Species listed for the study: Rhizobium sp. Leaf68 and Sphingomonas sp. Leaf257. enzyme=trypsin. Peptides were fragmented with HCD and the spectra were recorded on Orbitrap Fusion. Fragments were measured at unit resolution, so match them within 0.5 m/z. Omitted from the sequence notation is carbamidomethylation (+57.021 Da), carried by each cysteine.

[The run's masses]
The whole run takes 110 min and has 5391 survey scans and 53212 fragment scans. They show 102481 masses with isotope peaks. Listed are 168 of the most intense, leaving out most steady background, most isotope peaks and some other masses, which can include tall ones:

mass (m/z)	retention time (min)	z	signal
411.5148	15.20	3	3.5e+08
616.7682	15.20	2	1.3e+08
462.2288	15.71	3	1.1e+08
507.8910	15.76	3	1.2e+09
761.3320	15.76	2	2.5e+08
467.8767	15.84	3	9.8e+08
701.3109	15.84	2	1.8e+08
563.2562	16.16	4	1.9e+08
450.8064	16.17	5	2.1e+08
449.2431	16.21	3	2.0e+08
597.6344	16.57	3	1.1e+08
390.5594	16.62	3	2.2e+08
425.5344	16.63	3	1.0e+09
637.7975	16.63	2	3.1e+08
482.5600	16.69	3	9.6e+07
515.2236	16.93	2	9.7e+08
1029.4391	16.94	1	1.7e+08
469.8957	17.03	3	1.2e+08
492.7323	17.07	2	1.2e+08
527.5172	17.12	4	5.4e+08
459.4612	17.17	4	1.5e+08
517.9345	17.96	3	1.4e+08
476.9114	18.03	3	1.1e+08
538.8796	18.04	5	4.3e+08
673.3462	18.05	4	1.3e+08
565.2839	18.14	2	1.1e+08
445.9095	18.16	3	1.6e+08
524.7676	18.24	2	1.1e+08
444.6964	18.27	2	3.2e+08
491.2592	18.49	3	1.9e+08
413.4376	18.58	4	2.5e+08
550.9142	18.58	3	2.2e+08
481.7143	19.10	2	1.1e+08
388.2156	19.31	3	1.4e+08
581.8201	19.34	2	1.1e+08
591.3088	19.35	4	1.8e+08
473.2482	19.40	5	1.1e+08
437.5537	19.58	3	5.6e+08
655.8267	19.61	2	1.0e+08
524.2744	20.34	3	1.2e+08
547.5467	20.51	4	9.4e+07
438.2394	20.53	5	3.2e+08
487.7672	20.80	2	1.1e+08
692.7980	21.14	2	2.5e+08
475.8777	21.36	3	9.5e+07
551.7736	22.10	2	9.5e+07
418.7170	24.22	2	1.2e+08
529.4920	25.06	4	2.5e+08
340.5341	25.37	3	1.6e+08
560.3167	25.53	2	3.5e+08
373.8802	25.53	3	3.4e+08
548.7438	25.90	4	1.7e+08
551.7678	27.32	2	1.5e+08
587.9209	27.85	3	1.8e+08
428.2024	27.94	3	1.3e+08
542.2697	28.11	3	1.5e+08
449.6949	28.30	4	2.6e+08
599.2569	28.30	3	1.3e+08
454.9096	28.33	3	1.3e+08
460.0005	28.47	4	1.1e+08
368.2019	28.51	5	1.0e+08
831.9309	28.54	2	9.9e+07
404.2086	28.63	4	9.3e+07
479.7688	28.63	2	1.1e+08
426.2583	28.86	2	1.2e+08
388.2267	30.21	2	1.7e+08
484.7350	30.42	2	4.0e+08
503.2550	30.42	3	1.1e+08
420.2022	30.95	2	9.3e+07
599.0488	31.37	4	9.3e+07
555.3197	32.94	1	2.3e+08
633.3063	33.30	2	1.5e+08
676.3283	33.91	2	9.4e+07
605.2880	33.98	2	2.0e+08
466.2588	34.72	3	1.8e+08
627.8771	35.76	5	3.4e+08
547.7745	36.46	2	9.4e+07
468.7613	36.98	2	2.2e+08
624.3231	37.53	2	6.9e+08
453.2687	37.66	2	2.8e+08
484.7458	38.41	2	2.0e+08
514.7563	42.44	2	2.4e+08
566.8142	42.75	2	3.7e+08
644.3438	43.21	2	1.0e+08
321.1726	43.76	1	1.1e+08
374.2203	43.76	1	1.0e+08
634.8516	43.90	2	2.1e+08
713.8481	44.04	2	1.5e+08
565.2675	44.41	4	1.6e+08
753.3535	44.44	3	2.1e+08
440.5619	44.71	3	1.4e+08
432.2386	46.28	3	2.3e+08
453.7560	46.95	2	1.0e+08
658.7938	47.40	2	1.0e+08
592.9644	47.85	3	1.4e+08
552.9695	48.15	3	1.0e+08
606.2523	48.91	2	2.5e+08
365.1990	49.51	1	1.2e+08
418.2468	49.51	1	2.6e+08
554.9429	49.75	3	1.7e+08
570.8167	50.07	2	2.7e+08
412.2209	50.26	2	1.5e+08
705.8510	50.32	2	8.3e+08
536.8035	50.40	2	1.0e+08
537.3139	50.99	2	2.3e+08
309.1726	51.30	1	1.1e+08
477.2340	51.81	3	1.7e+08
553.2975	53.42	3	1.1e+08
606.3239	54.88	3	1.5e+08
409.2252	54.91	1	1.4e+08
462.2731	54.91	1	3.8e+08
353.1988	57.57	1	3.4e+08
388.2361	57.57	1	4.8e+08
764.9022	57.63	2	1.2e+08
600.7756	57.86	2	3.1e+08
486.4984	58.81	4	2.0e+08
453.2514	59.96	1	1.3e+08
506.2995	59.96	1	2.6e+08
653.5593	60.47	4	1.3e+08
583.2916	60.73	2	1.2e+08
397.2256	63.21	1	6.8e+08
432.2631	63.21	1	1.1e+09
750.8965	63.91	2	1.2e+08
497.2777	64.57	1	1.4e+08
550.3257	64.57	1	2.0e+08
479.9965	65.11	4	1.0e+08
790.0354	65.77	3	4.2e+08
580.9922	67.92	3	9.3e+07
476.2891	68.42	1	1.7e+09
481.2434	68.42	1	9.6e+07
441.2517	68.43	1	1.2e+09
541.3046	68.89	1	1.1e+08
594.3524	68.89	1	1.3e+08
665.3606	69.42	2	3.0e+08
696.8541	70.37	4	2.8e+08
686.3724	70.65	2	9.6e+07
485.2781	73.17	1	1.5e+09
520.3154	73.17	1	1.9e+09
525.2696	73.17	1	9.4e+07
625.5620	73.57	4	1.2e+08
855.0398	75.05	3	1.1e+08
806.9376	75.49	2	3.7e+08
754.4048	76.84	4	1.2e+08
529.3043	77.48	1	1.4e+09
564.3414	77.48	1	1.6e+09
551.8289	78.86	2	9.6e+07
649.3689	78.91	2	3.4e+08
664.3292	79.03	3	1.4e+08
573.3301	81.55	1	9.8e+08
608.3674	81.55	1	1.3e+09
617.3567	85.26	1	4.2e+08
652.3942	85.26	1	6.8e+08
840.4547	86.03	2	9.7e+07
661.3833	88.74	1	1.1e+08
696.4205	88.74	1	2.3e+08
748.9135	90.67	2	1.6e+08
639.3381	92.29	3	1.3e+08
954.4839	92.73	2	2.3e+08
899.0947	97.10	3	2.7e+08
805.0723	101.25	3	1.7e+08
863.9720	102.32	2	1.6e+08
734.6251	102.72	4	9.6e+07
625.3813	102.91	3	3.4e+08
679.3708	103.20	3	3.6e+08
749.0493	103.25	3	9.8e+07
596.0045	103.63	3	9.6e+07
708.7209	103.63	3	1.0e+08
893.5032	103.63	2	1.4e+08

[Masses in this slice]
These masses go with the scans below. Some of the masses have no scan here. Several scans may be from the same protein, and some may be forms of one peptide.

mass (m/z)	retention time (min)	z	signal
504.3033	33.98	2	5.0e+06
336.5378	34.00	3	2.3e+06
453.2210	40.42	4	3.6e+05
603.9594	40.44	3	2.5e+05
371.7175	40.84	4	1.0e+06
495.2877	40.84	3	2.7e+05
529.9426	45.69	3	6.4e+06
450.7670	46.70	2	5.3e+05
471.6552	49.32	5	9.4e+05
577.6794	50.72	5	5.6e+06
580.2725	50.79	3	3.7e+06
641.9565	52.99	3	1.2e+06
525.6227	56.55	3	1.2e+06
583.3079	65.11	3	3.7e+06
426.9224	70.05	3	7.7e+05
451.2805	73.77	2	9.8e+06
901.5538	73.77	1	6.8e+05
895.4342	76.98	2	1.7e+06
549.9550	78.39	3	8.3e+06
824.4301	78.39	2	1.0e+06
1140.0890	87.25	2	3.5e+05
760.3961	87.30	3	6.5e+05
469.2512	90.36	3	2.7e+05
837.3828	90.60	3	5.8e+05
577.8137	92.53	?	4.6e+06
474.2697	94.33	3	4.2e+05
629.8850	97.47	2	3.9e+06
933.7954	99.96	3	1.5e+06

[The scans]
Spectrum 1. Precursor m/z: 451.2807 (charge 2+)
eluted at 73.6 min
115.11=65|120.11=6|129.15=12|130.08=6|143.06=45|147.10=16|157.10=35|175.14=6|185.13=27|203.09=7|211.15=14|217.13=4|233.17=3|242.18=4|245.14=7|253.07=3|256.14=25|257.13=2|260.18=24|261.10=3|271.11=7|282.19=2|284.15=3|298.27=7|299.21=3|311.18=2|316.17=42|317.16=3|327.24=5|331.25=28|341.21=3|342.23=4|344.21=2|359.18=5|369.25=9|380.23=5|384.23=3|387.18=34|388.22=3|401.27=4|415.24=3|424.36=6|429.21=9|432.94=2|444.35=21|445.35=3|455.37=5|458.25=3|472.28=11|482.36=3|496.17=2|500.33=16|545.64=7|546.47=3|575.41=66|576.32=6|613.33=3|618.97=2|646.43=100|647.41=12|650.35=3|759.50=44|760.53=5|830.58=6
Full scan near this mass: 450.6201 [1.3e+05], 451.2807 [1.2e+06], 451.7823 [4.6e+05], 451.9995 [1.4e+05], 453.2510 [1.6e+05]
Ion assignments:
| m/z | ion |
|---|---|
| 147.10 | y1 |
| 260.18 | y2 |
| 331.25 | y3 |
| 444.35 | y4 |
| 575.41 | y5 |
| 646.43 | y6 |
| 759.50 | y7 |
| 380.23 | y7^2+ |
| 830.58 | y8 |
| 143.06 | b2 |
| 256.14 | b3 |
| 327.24 | b4 |
| 458.25 | b5 |
| 129.15 | y1-18 |
| 242.18 | y2-18 |
| 115.11 | a2 |
| 445.35 | y4 isotope |
| 576.32 | y5 isotope |
| 647.41 | y6 isotope |
| 760.53 | y7 isotope |
Candidate: AALAMLALK
Chance of being right: 0.99
Protein: 6,7-dimethyl-8-ribityllumazine synthase (ribH, A0ABU5LR27, Sphingomonas sanguinis)

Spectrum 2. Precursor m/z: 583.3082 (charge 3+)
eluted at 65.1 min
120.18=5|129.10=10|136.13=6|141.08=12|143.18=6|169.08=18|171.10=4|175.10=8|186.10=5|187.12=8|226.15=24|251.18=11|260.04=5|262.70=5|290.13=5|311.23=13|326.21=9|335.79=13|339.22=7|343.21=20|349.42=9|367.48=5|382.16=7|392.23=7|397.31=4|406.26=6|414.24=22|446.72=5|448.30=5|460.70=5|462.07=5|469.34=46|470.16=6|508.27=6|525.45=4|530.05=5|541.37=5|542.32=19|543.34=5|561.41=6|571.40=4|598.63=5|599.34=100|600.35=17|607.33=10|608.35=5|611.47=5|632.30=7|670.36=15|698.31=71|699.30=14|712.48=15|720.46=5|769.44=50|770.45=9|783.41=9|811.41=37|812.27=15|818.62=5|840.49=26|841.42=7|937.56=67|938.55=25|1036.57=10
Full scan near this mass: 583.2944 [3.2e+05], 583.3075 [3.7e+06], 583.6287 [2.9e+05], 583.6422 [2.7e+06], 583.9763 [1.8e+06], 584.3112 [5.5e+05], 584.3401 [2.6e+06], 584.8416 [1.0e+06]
Ion assignments:
| m/z | ion |
|---|---|
| 175.10 | y1 |
| 343.21 | y3 |
| 414.24 | y4 |
| 542.32 | y5 |
| 599.34 | y6 |
| 712.48 | y7 |
| 769.44 | y8 |
| 840.49 | y9 |
| 937.56 | y10 |
| 469.34 | y10^2+ |
| 251.18 | b2 |
| 382.16 | b3 |
| 698.31 | b6 |
| 811.41 | b7 |
| 406.26 | b7^2+ |
| 1036.57 | b10 |
| 326.21 | y3-17 |
| 670.36 | a6 |
| 783.41 | a7 |
| 543.34 | y5 isotope |
| 600.35 | y6 isotope |
| 699.30 | b6 isotope |
| 770.45 | y8 isotope |
| 812.27 | b7 isotope |
| 841.42 | y9 isotope |
| 938.55 | y10 isotope |
Candidate: IHMGCVLPAGLGQAPAR
Chance of being right: 0.99
Protein: Acetyl-CoA C-acyltransferase (N4G62_08245, A0ABU5LPZ3, Sphingomonas sanguinis)

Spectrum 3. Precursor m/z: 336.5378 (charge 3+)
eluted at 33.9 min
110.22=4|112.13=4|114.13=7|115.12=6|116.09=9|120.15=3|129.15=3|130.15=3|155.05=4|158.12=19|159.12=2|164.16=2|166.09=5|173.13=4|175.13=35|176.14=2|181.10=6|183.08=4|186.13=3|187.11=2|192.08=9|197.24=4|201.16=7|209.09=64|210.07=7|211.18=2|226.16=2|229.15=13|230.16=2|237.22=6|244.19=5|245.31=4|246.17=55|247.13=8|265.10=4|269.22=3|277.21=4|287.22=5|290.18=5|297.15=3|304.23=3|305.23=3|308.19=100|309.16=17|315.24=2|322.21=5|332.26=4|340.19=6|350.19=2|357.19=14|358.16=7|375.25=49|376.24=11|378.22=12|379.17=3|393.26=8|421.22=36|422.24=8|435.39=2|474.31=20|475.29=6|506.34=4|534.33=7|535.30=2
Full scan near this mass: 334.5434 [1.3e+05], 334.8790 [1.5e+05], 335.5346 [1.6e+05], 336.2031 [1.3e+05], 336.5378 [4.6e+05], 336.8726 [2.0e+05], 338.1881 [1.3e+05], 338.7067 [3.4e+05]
Ion assignments:
| m/z | ion |
|---|---|
| 175.13 | y1 |
| 246.17 | y2 |
| 375.25 | y3 |
| 474.31 | y4 |
| 209.09 | b2 |
| 308.19 | b3 |
| 421.22 | b4 |
| 534.33 | b5 |
| 158.12 | y1-17 |
| 357.19 | y3-18 |
| 192.08 | b2-17 |
| 181.10 | a2 |
| 376.24 | y3 isotope |
| 422.24 | b4 isotope |
| 475.29 | y4 isotope |
| 535.30 | b5 isotope |
Candidate: AHVLIVEAR
Chance of being right: 0.99
Protein: 6,7-dimethyl-8-ribityllumazine synthase (ribH, A0ABU5LR27, Sphingomonas sanguinis)

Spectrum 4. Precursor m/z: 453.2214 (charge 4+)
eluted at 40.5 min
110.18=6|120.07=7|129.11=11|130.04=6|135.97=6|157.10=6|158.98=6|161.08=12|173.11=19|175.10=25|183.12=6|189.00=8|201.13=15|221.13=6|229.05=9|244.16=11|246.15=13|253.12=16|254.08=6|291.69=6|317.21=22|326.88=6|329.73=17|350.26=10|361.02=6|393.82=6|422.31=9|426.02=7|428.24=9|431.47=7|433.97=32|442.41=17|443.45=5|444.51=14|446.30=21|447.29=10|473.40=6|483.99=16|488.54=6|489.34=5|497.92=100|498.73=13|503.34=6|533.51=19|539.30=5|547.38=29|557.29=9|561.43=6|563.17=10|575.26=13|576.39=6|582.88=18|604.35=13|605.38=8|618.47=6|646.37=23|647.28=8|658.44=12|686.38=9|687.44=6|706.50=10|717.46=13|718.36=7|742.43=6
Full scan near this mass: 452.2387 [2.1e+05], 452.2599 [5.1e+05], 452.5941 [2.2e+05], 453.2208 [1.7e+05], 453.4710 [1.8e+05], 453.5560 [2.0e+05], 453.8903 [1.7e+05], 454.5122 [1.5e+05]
Ion assignments:
| m/z | ion |
|---|---|
| 175.10 | y1 |
| 246.15 | y2 |
| 317.21 | y3 |
| 446.30 | y4 |
| 575.26 | y5 |
| 646.37 | y6 |
| 717.46 | y7 |
| 686.38 | y13^2+ |
| 253.12 | b2 |
| 433.97 | b7^2+ |
| 497.92 | b8^2+ |
| 547.38 | b9^2+ |
| 582.88 | b10^2+ |
| 618.47 | b11^2+ |
| 157.10 | y1-18 |
| 428.24 | y4-18 |
| 557.29 | y5-18 |
| 576.39 | y5 isotope |
| 647.28 | y6 isotope |
| 718.36 | y7 isotope |
Candidate: HDWGRVDQVAAEEAAR
Chance of being right: 0.99
Protein: Chitooligosaccharide deacetylase (HKX05_01210, A0ABX1UCR5, Sphingomonas sanguinis)

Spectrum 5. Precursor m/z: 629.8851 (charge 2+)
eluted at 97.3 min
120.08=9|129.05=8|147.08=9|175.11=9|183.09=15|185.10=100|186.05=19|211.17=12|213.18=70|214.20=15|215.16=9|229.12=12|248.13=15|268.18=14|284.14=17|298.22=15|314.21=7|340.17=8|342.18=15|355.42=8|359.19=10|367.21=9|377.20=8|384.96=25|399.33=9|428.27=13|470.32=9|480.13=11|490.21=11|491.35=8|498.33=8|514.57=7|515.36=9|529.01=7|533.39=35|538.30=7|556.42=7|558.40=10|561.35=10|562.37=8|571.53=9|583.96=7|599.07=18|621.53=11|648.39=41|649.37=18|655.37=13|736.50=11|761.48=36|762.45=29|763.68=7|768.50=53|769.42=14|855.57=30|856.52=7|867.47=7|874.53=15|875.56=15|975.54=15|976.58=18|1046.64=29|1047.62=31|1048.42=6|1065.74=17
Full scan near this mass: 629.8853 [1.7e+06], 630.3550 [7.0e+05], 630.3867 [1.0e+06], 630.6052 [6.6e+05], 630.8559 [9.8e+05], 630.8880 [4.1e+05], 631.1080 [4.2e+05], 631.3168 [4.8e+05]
Ion assignments:
| m/z | ion |
|---|---|
| 147.08 | y1 |
| 248.13 | y2 |
| 377.20 | y3 |
| 490.21 | y4 |
| 561.35 | y5 |
| 648.39 | y6 |
| 761.48 | y7 |
| 874.53 | y8 |
| 975.54 | y9 |
| 1046.64 | y10 |
| 213.18 | b2 |
| 284.14 | b3 |
| 498.33 | b5 |
| 129.05 | y1-18 |
| 359.19 | y3-18 |
| 367.21 | b4-18 |
| 185.10 | a2 |
| 470.32 | a5 |
| 649.37 | y6 isotope |
Candidate: VLATLLSALETK
Chance of being right: 0.99
Protein: Acetyl-CoA C-acyltransferase (N4G62_08245, A0ABU5LPZ3, Sphingomonas sanguinis)

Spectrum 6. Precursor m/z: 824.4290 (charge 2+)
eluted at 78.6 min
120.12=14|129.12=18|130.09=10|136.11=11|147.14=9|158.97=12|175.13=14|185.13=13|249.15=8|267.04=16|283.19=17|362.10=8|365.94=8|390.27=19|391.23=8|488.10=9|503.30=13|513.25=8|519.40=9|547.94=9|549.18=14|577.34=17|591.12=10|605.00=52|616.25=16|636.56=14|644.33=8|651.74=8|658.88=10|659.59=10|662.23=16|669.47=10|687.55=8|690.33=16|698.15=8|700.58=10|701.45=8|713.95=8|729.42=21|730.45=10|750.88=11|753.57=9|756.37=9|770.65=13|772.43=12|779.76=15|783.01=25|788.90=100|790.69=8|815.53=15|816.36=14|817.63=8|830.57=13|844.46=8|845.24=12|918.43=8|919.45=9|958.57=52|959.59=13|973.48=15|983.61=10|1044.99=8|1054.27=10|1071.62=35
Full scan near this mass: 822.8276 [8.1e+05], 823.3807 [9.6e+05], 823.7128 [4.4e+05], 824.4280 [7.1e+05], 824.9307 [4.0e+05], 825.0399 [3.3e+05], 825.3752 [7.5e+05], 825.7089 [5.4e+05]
Ion assignments:
| m/z | ion |
|---|---|
| 175.13 | y1 |
| 390.27 | y4 |
| 503.30 | y5 |
| 616.25 | y6 |
| 729.42 | y7 |
| 844.46 | y8 |
| 958.57 | y9 |
| 1071.62 | y10 |
| 605.00 | y11^2+ |
| 669.47 | y12^2+ |
| 750.88 | y13^2+ |
| 577.34 | b4 |
| 690.33 | b5 |
| 919.45 | b7 |
| 283.19 | a2 |
| 549.18 | a4 |
| 815.53 | prec-18^2+ |
| 136.11 | Imm-Y |
| 730.45 | y7 isotope |
| 959.59 | y9 isotope |
Candidate: FYEHLNDLLLSGAR
Chance of being right: 0.99
Protein: 6,7-dimethyl-8-ribityllumazine synthase (ribH, A0ABU5LR27, Sphingomonas sanguinis)

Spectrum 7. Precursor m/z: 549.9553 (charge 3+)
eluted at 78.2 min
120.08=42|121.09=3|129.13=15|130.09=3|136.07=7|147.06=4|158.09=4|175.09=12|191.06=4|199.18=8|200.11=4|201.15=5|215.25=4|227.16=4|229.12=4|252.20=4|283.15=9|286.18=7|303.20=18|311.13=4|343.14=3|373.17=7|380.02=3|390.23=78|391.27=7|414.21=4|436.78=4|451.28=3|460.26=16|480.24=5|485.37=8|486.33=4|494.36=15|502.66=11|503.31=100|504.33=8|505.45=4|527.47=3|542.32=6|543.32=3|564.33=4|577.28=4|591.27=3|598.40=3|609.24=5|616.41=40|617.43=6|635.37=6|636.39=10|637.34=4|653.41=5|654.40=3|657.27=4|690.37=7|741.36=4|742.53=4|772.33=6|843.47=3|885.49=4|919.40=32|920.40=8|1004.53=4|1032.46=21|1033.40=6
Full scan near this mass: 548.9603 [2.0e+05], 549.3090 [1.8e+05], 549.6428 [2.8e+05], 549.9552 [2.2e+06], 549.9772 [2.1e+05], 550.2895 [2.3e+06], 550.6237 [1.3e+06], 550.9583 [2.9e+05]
The same neutral mass as scan 6, at another charge and at about the same time. The peaks in common include scan 6's b4, b5, b7, y1, y4, y5 and y6.
Ion assignments:
| m/z | ion |
|---|---|
| 175.09 | y1 |
| 303.20 | y3 |
| 390.23 | y4 |
| 503.31 | y5 |
| 252.20 | y5^2+ |
| 616.41 | y6 |
| 311.13 | b2 |
| 577.28 | b4 |
| 690.37 | b5 |
| 919.40 | b7 |
| 460.26 | b7^2+ |
| 1032.46 | b8 |
| 158.09 | y1-17 |
| 229.12 | y2-17 |
| 286.18 | y3-17 |
| 373.17 | y4-17 |
| 485.37 | y5-18 |
| 598.40 | y6-18 |
| 283.15 | a2 |
| 120.08 | Imm-F |
| 136.07 | Imm-Y |
| 391.27 | y4 isotope |
| 504.33 | y5 isotope |
| 617.43 | y6 isotope |
| 920.40 | b7 isotope |
| 1033.40 | b8 isotope |
Candidate: FYEHLNDLLLSGAR
Chance of being right: 0.99
Protein: 6,7-dimethyl-8-ribityllumazine synthase (ribH, A0ABU5LR27, Sphingomonas sanguinis)

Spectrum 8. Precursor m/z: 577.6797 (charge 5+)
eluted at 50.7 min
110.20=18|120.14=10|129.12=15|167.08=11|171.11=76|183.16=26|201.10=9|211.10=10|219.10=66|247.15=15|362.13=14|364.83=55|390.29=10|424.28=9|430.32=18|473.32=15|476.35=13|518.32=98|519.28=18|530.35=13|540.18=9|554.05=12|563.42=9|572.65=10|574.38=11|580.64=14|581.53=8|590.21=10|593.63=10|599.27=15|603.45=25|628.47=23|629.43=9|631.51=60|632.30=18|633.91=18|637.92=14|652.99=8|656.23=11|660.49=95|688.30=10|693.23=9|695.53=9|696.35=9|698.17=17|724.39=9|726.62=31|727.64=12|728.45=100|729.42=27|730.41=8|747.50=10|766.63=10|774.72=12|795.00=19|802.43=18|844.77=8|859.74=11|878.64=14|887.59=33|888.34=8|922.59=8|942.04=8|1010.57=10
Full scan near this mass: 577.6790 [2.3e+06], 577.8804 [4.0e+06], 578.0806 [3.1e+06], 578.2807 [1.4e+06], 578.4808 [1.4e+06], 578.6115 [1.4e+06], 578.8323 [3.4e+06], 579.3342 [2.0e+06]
Ion assignments:
| m/z | ion |
|---|---|
| 390.29 | y4 |
| 518.32 | y6 |
| 631.51 | y7 |
| 728.45 | y8 |
| 364.83 | y8^2+ |
| 922.59 | y10 |
| 554.05 | y12^2+ |
| 698.17 | y15^2+ |
| 726.62 | y16^2+ |
| 795.00 | y17^2+ |
| 844.77 | y18^2+ |
| 247.15 | b2 |
| 362.13 | b3 |
| 599.27 | b10^2+ |
| 774.72 | b14^2+ |
| 1010.57 | b19^2+ |
| 660.49 | y14-18^2+ |
| 219.10 | a2 |
| 574.38 | prec-18^5+ |
| 110.20 | Imm-H |
| 519.28 | y6 isotope |
| 729.42 | y8 isotope |
Candidate: DMDLSHDRLNVHGGACALGHPIGASGAR
Chance of being right: 0.99
Protein: Acetyl-CoA C-acyltransferase (N4G62_08245, A0ABU5LPZ3, Sphingomonas sanguinis)

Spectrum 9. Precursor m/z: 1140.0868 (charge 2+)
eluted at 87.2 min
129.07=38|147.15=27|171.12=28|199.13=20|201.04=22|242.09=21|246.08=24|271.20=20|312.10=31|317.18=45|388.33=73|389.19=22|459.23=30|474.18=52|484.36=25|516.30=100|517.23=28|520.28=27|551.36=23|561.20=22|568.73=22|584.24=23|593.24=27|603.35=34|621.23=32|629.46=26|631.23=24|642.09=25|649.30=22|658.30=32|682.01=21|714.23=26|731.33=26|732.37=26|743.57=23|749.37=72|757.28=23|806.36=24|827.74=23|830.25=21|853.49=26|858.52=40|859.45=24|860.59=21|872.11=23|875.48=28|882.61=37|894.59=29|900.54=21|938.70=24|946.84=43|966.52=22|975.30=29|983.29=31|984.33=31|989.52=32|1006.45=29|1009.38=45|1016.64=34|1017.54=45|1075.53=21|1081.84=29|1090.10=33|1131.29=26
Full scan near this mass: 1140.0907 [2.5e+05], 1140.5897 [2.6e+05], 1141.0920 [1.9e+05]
Ion assignments:
| m/z | ion |
|---|---|
| 147.15 | y1 |
| 246.08 | y2 |
| 317.18 | y3 |
| 388.33 | y4 |
| 459.23 | y5 |
| 516.30 | y6 |
| 629.46 | y7 |
| 858.52 | y9 |
| 1016.64 | y11 |
| 199.13 | b2 |
| 474.18 | b5 |
| 621.23 | b6 |
| 749.37 | b7 |
| 806.36 | b8 |
| 1006.45 | b10 |
| 129.07 | y1-18 |
| 312.10 | b3-18 |
| 731.33 | b7-18 |
| 732.37 | b7-17 |
| 989.52 | b10-17 |
| 1075.53 | b11-18 |
| 171.12 | a2 |
| 593.24 | a6 |
| 1131.29 | prec-18^2+ |
| 389.19 | y4 isotope |
| 517.23 | y6 isotope |
| 859.45 | y9 isotope |
Candidate: TPMGSFQGSLSGLSATQLGAAAVK
Chance of being right: 0.99
Protein: Acetyl-CoA C-acyltransferase (N4G62_08245, A0ABU5LPZ3, Sphingomonas sanguinis)

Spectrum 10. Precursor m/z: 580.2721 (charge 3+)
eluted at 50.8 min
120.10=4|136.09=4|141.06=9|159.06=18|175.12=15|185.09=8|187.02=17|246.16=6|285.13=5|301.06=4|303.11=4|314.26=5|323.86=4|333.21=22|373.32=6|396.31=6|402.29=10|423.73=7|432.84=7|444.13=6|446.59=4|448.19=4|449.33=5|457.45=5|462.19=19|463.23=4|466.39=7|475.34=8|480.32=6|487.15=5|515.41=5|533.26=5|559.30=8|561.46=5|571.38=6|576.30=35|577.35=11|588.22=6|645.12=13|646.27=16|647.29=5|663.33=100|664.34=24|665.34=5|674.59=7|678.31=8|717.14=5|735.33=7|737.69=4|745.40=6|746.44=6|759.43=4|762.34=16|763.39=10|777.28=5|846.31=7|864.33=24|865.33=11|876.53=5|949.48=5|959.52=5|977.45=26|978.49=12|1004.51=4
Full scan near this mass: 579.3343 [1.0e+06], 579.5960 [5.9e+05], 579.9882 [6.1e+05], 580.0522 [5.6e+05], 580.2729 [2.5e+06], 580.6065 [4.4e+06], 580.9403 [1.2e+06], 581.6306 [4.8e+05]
Ion assignments:
| m/z | ion |
|---|---|
| 175.12 | y1 |
| 246.16 | y2 |
| 333.21 | y3 |
| 462.19 | y4 |
| 576.30 | y5 |
| 663.33 | y6 |
| 762.34 | y7 |
| 1004.51 | y9 |
| 645.12 | y11^2+ |
| 187.02 | b2 |
| 588.22 | b5 |
| 735.33 | b6 |
| 864.33 | b7 |
| 432.84 | b7^2+ |
| 977.45 | b8 |
| 559.30 | y5-17 |
| 646.27 | y6-17 |
| 846.31 | b7-18 |
| 159.06 | a2 |
| 120.10 | Imm-F |
| 136.09 | Imm-Y |
| 463.23 | y4 isotope |
| 577.35 | y5 isotope |
| 647.29 | y6-17 isotope |
| 664.34 | y6 isotope |
| 763.39 | y7 isotope |
| 865.33 | b7 isotope |
| 978.49 | b8 isotope |
Candidate: GETYHFEIVSNESAR
Chance of being right: 0.99
Protein: 6,7-dimethyl-8-ribityllumazine synthase (ribH, A0ABU5LR27, Sphingomonas sanguinis)

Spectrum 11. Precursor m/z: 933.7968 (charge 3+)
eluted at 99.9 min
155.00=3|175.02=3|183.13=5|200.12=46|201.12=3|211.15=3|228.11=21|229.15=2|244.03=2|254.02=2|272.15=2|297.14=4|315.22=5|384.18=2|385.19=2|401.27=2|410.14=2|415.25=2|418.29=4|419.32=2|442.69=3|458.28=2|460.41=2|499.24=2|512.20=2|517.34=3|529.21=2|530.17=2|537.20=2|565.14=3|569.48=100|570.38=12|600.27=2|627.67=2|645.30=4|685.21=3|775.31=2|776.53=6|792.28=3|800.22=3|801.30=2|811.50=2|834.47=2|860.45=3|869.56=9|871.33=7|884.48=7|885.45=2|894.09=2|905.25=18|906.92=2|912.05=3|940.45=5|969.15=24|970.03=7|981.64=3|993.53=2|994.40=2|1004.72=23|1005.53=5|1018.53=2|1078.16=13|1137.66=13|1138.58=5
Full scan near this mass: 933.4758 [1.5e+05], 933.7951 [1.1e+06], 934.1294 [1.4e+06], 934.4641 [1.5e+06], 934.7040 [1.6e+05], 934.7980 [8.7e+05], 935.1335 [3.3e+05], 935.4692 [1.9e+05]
Ion assignments:
| m/z | ion |
|---|---|
| 175.02 | y1 |
| 401.27 | y3 |
| 884.48 | y7 |
| 1137.66 | y9 |
| 569.48 | y9^2+ |
| 776.53 | y13^2+ |
| 869.56 | y15^2+ |
| 905.25 | y16^2+ |
| 940.45 | y17^2+ |
| 969.15 | y18^2+ |
| 1004.72 | y19^2+ |
| 1078.16 | y20^2+ |
| 228.11 | b2 |
| 315.22 | b3 |
| 517.34 | b5 |
| 645.30 | b6 |
| 792.28 | b7 |
| 860.45 | y15-18^2+ |
| 211.15 | b2-17 |
| 297.14 | b3-18 |
| 775.31 | b7-17 |
| 200.12 | a2 |
| 885.45 | y7 isotope |
| 1138.58 | y9 isotope |
Candidate: NISSDQFAGAAADEVADPRPWAELLR
Chance of being right: 0.99
Protein: Sulfite reductase (NS258_14475, A0A147J5Q6, Sphingomonas sanguinis)

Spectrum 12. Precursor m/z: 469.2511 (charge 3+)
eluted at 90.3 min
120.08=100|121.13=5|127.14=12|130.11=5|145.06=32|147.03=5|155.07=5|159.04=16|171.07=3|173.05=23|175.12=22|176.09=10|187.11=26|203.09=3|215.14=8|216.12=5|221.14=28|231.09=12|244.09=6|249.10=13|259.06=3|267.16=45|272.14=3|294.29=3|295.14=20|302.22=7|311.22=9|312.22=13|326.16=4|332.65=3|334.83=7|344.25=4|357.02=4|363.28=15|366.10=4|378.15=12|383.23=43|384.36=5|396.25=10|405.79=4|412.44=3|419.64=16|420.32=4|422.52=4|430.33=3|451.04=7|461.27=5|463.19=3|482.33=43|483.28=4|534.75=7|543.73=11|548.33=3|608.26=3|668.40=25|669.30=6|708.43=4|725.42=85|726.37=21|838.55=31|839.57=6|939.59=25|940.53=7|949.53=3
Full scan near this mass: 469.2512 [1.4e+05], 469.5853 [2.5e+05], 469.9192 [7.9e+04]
Ion assignments:
| m/z | ion |
|---|---|
| 175.12 | y1 |
| 312.22 | y2 |
| 383.23 | y3 |
| 482.33 | y4 |
| 668.40 | y5 |
| 334.83 | y5^2+ |
| 725.42 | y6 |
| 363.28 | y6^2+ |
| 838.55 | y7 |
| 419.64 | y7^2+ |
| 939.59 | y8 |
| 543.73 | y9^2+ |
| 173.05 | b2 |
| 294.29 | y2-18 |
| 295.14 | y2-17 |
| 708.43 | y6-17 |
| 155.07 | b2-18 |
| 302.22 | b3-18 |
| 145.06 | a2 |
| 120.08 | Imm-F |
| 159.04 | Imm-W |
| 384.36 | y3 isotope |
| 483.28 | y4 isotope |
| 669.30 | y5 isotope |
| 726.37 | y6 isotope |
| 839.57 | y7 isotope |
| 940.53 | y8 isotope |
Candidate: ATFFTLGWVAHR
Chance of being right: 0.99
Protein: Chitooligosaccharide deacetylase (HKX05_01210, A0ABX1UCR5, Sphingomonas sanguinis)

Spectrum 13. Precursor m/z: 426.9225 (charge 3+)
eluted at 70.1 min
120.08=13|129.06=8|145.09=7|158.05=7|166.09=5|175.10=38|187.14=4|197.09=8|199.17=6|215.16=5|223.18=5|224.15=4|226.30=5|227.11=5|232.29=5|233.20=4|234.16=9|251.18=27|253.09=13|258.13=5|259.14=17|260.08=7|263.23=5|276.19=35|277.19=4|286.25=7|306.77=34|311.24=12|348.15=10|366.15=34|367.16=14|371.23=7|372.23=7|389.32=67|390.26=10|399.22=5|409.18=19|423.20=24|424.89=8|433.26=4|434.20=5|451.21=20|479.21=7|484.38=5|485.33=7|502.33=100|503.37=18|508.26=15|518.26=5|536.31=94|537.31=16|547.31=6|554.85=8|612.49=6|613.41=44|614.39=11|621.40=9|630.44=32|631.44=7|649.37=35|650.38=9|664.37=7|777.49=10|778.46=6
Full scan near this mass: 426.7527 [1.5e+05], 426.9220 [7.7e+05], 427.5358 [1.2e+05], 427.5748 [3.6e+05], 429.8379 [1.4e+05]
Ion assignments:
| m/z | ion |
|---|---|
| 175.10 | y1 |
| 276.19 | y2 |
| 389.32 | y3 |
| 502.33 | y4 |
| 630.44 | y5 |
| 251.18 | b2 |
| 366.15 | b3 |
| 479.21 | b4 |
| 536.31 | b5 |
| 649.37 | b6 |
| 777.49 | b7 |
| 258.13 | y2-18 |
| 259.14 | y2-17 |
| 371.23 | y3-18 |
| 484.38 | y4-18 |
| 485.33 | y4-17 |
| 348.15 | b3-18 |
| 518.26 | b5-18 |
| 223.18 | a2 |
| 390.26 | y3 isotope |
| 503.37 | y4 isotope |
| 537.31 | b5 isotope |
| 650.38 | b6 isotope |
| 778.46 | b7 isotope |
Candidate: LHDIGIQLLTR
Chance of being right: 0.99
Protein: Sulfite reductase (NS258_14475, A0A147J5Q6, Sphingomonas sanguinis)

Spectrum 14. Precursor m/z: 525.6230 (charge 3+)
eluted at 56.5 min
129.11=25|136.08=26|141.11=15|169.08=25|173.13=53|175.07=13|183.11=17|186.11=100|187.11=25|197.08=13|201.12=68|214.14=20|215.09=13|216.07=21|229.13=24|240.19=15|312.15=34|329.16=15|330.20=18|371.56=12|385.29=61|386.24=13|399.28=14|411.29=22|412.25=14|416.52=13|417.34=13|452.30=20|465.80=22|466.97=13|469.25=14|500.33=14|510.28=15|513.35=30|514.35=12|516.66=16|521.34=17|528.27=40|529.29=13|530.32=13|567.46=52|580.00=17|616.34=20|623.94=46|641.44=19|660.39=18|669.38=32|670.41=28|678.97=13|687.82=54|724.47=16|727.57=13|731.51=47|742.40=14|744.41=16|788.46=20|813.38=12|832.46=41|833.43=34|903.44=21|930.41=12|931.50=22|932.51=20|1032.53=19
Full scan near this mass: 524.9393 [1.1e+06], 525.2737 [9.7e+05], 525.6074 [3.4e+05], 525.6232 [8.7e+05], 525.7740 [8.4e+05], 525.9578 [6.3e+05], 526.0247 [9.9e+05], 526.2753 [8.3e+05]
Ion assignments:
| m/z | ion |
|---|---|
| 175.07 | y1 |
| 385.29 | y3 |
| 513.35 | y4 |
| 660.39 | y5 |
| 788.46 | y6 |
| 903.44 | y7 |
| 452.30 | y7^2+ |
| 1032.53 | y8 |
| 516.66 | y8^2+ |
| 567.46 | y9^2+ |
| 623.94 | y10^2+ |
| 416.52 | y10^3+ |
| 687.82 | y12^2+ |
| 731.51 | y13^2+ |
| 201.12 | b2 |
| 329.16 | b4 |
| 183.11 | b2-18 |
| 240.19 | b3-18 |
| 173.13 | a2 |
| 386.24 | y3 isotope |
| 514.35 | y4 isotope |
Candidate: LSGALTEDQFKPLR
Chance of being right: 0.99
Protein: Sulfite reductase (NS258_14475, A0A147J5Q6, Sphingomonas sanguinis)

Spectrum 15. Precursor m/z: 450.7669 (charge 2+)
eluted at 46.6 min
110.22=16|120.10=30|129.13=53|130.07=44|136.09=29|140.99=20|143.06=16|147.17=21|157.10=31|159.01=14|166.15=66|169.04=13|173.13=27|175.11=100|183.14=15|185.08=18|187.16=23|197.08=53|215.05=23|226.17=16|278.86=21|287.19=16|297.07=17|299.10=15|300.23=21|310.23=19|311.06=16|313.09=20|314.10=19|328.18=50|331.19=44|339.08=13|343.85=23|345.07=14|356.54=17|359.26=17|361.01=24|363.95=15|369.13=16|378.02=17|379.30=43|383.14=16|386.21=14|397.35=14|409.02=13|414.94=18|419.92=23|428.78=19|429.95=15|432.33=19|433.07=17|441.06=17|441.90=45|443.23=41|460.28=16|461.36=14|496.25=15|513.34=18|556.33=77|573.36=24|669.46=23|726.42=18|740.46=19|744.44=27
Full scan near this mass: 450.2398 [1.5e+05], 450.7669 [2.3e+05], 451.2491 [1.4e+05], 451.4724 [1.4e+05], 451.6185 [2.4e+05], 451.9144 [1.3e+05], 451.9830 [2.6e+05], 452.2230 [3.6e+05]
Ion assignments: no ion series assigned
Candidate: unidentified

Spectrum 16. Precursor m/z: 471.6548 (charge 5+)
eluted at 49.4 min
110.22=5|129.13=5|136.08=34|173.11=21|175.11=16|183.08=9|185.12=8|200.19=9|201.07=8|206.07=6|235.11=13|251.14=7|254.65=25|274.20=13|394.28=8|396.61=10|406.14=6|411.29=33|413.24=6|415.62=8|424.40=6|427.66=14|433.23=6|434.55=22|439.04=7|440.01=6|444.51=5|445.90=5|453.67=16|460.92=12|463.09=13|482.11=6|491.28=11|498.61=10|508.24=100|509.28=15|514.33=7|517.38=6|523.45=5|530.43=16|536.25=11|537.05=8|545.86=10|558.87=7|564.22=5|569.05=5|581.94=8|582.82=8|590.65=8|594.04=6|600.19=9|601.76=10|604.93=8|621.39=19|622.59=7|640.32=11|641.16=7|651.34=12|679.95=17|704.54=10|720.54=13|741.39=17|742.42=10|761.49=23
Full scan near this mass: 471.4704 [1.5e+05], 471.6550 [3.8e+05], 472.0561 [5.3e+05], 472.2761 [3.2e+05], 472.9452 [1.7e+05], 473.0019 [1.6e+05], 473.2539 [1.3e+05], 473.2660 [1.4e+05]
Ion assignments:
| m/z | ion |
|---|---|
| 175.11 | y1 |
| 274.20 | y2 |
| 411.29 | y3 |
| 508.24 | y4 |
| 254.65 | y4^2+ |
| 621.39 | y5 |
| 720.54 | y6 |
| 536.25 | b9^2+ |
| 604.93 | b10^2+ |
| 640.32 | b11^2+ |
| 704.54 | b12^2+ |
| 761.49 | b13^2+ |
| 394.28 | y3-17 |
| 491.28 | y4-17 |
| 110.22 | Imm-H |
| 136.08 | Imm-Y |
| 509.28 | y4 isotope |
| 622.59 | y5 isotope |
Candidate: YGHDELRVTHAQNIVLPHVR
Chance of being right: 0.99
Protein: a variant or close relative of Sulfite reductase (NS258_14475, A0A147J5Q6, Sphingomonas sanguinis)

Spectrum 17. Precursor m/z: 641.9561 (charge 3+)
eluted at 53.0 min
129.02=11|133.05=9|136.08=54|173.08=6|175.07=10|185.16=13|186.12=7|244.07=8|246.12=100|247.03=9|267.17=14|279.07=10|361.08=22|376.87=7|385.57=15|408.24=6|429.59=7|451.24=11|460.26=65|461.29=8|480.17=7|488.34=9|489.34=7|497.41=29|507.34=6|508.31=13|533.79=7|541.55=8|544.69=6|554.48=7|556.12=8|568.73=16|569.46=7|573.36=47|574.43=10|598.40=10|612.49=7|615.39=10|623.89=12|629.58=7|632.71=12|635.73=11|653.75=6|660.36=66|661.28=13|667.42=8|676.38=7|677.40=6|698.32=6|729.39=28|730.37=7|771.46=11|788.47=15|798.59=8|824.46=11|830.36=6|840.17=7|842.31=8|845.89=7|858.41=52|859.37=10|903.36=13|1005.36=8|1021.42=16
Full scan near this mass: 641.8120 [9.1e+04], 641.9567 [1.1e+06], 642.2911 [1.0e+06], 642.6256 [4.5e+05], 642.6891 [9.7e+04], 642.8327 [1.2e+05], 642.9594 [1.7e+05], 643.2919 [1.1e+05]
Ion assignments:
| m/z | ion |
|---|---|
| 175.07 | y1 |
| 246.12 | y2 |
| 361.08 | y3 |
| 460.26 | y4 |
| 573.36 | y5 |
| 660.36 | y6 |
| 788.47 | y7 |
| 903.36 | y8 |
| 533.79 | y9^2+ |
| 451.24 | b3 |
| 729.39 | b5 |
| 858.41 | b6 |
| 1021.42 | b7 |
| 568.73 | b8^2+ |
| 632.71 | b9^2+ |
| 676.38 | b10^2+ |
| 771.46 | y7-17 |
| 623.89 | b9-18^2+ |
| 667.42 | b10-18^2+ |
| 267.17 | a2 |
| 830.36 | a6 |
| 598.40 | y10^2+ or y14^3+ |
| 136.08 | Imm-Y |
| 461.29 | y4 isotope |
| 574.43 | y5 isotope |
| 661.28 | y6 isotope |
| 730.37 | b5 isotope |
| 859.37 | b6 isotope |
Candidate: MYRYDEYDQSIVDAR
Chance of being right: 0.99
Protein: Sulfite reductase (NS258_14475, A0A147J5Q6, Sphingomonas sanguinis)

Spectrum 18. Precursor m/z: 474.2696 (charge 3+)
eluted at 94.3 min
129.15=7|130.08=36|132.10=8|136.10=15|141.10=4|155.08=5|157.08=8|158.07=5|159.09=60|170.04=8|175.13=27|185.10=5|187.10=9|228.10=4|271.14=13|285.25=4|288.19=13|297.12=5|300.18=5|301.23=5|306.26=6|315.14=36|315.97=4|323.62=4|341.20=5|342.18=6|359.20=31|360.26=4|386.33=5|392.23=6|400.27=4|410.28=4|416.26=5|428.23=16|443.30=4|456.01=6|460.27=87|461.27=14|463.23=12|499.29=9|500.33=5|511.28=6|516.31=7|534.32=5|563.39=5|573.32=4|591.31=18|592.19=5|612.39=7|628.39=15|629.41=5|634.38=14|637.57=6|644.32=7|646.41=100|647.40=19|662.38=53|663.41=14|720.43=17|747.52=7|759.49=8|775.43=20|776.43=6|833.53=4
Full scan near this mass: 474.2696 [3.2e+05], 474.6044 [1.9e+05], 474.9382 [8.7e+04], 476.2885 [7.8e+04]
Ion assignments:
| m/z | ion |
|---|---|
| 175.13 | y1 |
| 288.19 | y2 |
| 359.20 | y3 |
| 460.27 | y4 |
| 646.41 | y5 |
| 759.49 | y6 |
| 315.14 | b3 |
| 428.23 | b4 |
| 591.31 | b5 |
| 662.38 | b6 |
| 775.43 | b7 |
| 157.08 | y1-18 |
| 271.14 | y2-17 |
| 341.20 | y3-18 |
| 342.18 | y3-17 |
| 443.30 | y4-17 |
| 628.39 | y5-18 |
| 297.12 | b3-18 |
| 410.28 | b4-18 |
| 573.32 | b5-18 |
| 644.32 | b6-18 |
| 136.10 | Imm-Y |
| 159.09 | Imm-W |
| 360.26 | y3 isotope |
| 461.27 | y4 isotope |
| 592.19 | b5 isotope |
| 647.40 | y5 isotope |
| 663.41 | b6 isotope |
| 776.43 | b7 isotope |
Candidate: KADLYAIWTALR
Chance of being right: 0.99
Protein: Sulfite reductase (NS258_14475, A0A147J5Q6, Sphingomonas sanguinis)

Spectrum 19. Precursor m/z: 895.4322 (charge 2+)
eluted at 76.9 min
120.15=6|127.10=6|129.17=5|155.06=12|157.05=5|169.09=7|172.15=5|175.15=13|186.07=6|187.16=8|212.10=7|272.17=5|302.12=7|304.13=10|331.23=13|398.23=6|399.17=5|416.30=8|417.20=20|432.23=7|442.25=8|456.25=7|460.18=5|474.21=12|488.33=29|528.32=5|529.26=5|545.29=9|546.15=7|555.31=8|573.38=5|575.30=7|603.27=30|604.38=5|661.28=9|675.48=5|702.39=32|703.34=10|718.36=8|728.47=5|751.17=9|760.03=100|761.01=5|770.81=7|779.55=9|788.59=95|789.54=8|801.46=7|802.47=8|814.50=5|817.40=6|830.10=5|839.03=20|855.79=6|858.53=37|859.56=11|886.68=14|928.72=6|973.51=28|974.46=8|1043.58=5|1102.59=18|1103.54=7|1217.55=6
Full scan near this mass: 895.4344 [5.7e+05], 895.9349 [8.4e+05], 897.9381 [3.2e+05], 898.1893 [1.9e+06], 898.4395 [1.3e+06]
Ion assignments:
| m/z | ion |
|---|---|
| 175.15 | y1 |
| 304.13 | y2 |
| 417.20 | y3 |
| 488.33 | y4 |
| 603.27 | y5 |
| 702.39 | y6 |
| 801.46 | y7 |
| 858.53 | y8 |
| 973.51 | y9 |
| 1102.59 | y10 |
| 1217.55 | y11 |
| 760.03 | y14^2+ |
| 788.59 | y15^2+ |
| 839.03 | y16^2+ |
| 272.17 | b3 |
| 573.38 | b6 |
| 817.40 | b8 |
| 157.05 | y1-18 |
| 779.55 | y15-18^2+ |
| 555.31 | b6-18 |
| 187.16 | a2 |
| 398.23 | a5 |
| 545.29 | a6 |
| 886.68 | prec-18^2+ |
| 120.15 | Imm-F |
| 604.38 | y5 isotope |
| 703.34 | y6 isotope |
| 859.56 | y8 isotope |
| 974.46 | y9 isotope |
| 1103.54 | y10 isotope |
Candidate: ITGPGFDEDGVVDAIER
Chance of being right: 0.99
Protein: Sulfite reductase (NS258_14475, A0A147J5Q6, Sphingomonas sanguinis)

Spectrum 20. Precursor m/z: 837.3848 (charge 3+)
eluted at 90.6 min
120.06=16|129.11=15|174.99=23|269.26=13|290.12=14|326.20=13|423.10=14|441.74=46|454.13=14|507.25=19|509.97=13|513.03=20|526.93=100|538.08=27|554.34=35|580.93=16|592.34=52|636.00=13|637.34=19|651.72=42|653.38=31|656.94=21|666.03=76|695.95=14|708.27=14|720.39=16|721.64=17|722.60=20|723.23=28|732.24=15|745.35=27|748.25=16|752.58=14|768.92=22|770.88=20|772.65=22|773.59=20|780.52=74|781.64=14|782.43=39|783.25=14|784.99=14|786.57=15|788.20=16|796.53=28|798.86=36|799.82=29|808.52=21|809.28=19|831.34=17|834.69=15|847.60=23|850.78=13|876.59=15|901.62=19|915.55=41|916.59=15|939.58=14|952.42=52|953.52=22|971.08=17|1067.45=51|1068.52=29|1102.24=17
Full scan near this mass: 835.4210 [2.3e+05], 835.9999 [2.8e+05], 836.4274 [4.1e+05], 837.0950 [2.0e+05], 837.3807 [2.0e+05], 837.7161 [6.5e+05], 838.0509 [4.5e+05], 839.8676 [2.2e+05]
Ion assignments:
| m/z | ion |
|---|---|
| 174.99 | y1 |
| 538.08 | y4 |
| 653.38 | y5 |
| 782.43 | y6 |
| 952.42 | y8 |
| 1067.45 | y9 |
| 798.86 | y13^2+ |
| 1102.24 | y18^2+ |
| 423.10 | b4 |
| 637.34 | b6 |
| 915.55 | b8 |
| 526.93 | b9^2+ |
| 592.34 | b10^2+ |
| 666.03 | b11^2+ |
| 722.60 | b12^2+ |
| 808.52 | b14^2+ |
| 290.12 | b3-18 |
| 770.88 | b13-18^2+ |
| 120.06 | Imm-F |
| 783.25 | y6 isotope |
| 916.59 | b8 isotope |
| 953.52 | y8 isotope |
| 1068.52 | y9 isotope |
Candidate: IGHDTLYDHMFLDGLEDAYER
Chance of being right: 0.99
Protein: Acetyl-CoA C-acyltransferase (N4G62_08245, A0ABU5LPZ3, Sphingomonas sanguinis)

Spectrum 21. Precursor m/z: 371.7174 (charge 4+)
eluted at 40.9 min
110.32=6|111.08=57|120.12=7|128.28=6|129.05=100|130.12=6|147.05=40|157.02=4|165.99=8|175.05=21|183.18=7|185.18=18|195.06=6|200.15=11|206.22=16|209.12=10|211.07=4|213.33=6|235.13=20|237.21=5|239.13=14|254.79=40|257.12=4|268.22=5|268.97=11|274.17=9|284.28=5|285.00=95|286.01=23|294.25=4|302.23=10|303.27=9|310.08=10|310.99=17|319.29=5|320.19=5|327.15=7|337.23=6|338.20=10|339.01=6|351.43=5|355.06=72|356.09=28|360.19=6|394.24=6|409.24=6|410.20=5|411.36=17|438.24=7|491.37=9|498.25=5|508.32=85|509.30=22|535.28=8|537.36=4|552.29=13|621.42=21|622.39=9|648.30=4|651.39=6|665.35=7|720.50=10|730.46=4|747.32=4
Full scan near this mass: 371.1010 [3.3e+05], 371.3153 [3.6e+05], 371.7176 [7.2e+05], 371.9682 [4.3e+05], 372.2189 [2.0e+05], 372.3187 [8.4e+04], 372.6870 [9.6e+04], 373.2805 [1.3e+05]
Compared with scan 16, this peptide measures about 870.40 Da lighter. Recurring here: scan 16's y1, y2, y3, y4, y4^2+, y5 and y6.
Ion assignments:
| m/z | ion |
|---|---|
| 175.05 | y1 |
| 274.17 | y2 |
| 411.36 | y3 |
| 206.22 | y3^2+ |
| 508.32 | y4 |
| 254.79 | y4^2+ |
| 621.42 | y5 |
| 720.50 | y6 |
| 338.20 | b3 |
| 409.24 | b4 |
| 651.39 | b6 |
| 394.24 | y3-17 |
| 491.37 | y4-17 |
| 183.18 | b2-18 |
| 320.19 | b3-18 |
| 509.30 | y4 isotope |
| 622.39 | y5 isotope |
Candidate: VTHAQNIVLPHVR
Chance of being right: 0.99
Protein: Sulfite reductase (NS258_14475, A0A147J5Q6, Sphingomonas sanguinis)

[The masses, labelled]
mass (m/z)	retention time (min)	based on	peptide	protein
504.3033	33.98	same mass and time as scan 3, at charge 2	AHVLIVEAR	ribH
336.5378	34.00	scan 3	AHVLIVEAR	ribH
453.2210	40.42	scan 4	HDWGRVDQVAAEEAAR	Chitooligosaccharide deacetylase (A0ABX1UCR5)
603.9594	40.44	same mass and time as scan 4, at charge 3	HDWGRVDQVAAEEAAR	Chitooligosaccharide deacetylase (A0ABX1UCR5)
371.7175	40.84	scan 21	VTHAQNIVLPHVR	Sulfite reductase (A0A147J5Q6)
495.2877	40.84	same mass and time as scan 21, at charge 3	VTHAQNIVLPHVR	Sulfite reductase (A0A147J5Q6)
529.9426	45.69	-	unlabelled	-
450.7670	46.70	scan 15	unlabelled	-
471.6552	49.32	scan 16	YGHDELRVTHAQNIVLPHVR	a variant or close relative of Sulfite reductase (A0A147J5Q6)
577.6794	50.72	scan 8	DMDLSHDRLNVHGGACALGHPIGASGAR	Acetyl-CoA C-acyltransferase (A0ABU5LPZ3)
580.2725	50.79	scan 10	GETYHFEIVSNESAR	ribH
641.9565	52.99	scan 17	MYRYDEYDQSIVDAR	Sulfite reductase (A0A147J5Q6)
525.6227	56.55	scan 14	LSGALTEDQFKPLR	Sulfite reductase (A0A147J5Q6)
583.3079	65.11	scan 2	IHMGCVLPAGLGQAPAR	Acetyl-CoA C-acyltransferase (A0ABU5LPZ3)
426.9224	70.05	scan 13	LHDIGIQLLTR	Sulfite reductase (A0A147J5Q6)
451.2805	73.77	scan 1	AALAMLALK	ribH
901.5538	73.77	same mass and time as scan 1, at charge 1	AALAMLALK	ribH
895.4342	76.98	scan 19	ITGPGFDEDGVVDAIER	Sulfite reductase (A0A147J5Q6)
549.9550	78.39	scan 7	FYEHLNDLLLSGAR	ribH
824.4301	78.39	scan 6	FYEHLNDLLLSGAR	ribH
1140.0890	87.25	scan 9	TPMGSFQGSLSGLSATQLGAAAVK	Acetyl-CoA C-acyltransferase (A0ABU5LPZ3)
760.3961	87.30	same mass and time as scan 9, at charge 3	TPMGSFQGSLSGLSATQLGAAAVK	Acetyl-CoA C-acyltransferase (A0ABU5LPZ3)
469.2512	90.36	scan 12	ATFFTLGWVAHR	Chitooligosaccharide deacetylase (A0ABX1UCR5)
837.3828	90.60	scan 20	IGHDTLYDHMFLDGLEDAYER	Acetyl-CoA C-acyltransferase (A0ABU5LPZ3)
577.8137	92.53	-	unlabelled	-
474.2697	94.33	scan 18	KADLYAIWTALR	Sulfite reductase (A0A147J5Q6)
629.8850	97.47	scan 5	VLATLLSALETK	Acetyl-CoA C-acyltransferase (A0ABU5LPZ3)
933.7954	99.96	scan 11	NISSDQFAGAAADEVADPRPWAELLR	Sulfite reductase (A0A147J5Q6)

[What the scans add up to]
- Scans 1, 3, 6, 7 and 10: 4 peptides of 6,7-dimethyl-8-ribityllumazine synthase (ribH, A0ABU5LR27, Sphingomonas sanguinis). These scans cover residues 2-24, 70-84 and 127-135 of its 139 residues.
- Scans 2, 5, 8, 9 and 20: 5 peptides of Acetyl-CoA C-acyltransferase (N4G62_08245, A0ABU5LPZ3, Sphingomonas sanguinis). These scans cover residues 13-36, 52-68, 135-155 and 330-369 of its 393 residues.
- Scans 4 and 12: 2 peptides of Chitooligosaccharide deacetylase (HKX05_01210, A0ABX1UCR5, Sphingomonas sanguinis). These scans cover residues 67-78 and 277-292 of its 294 residues.
- Scans 11, 13, 14, 16, 17, 18, 19 and 21: 8 peptides of Sulfite reductase (NS258_14475, A0A147J5Q6, Sphingomonas sanguinis) or of its close relatives.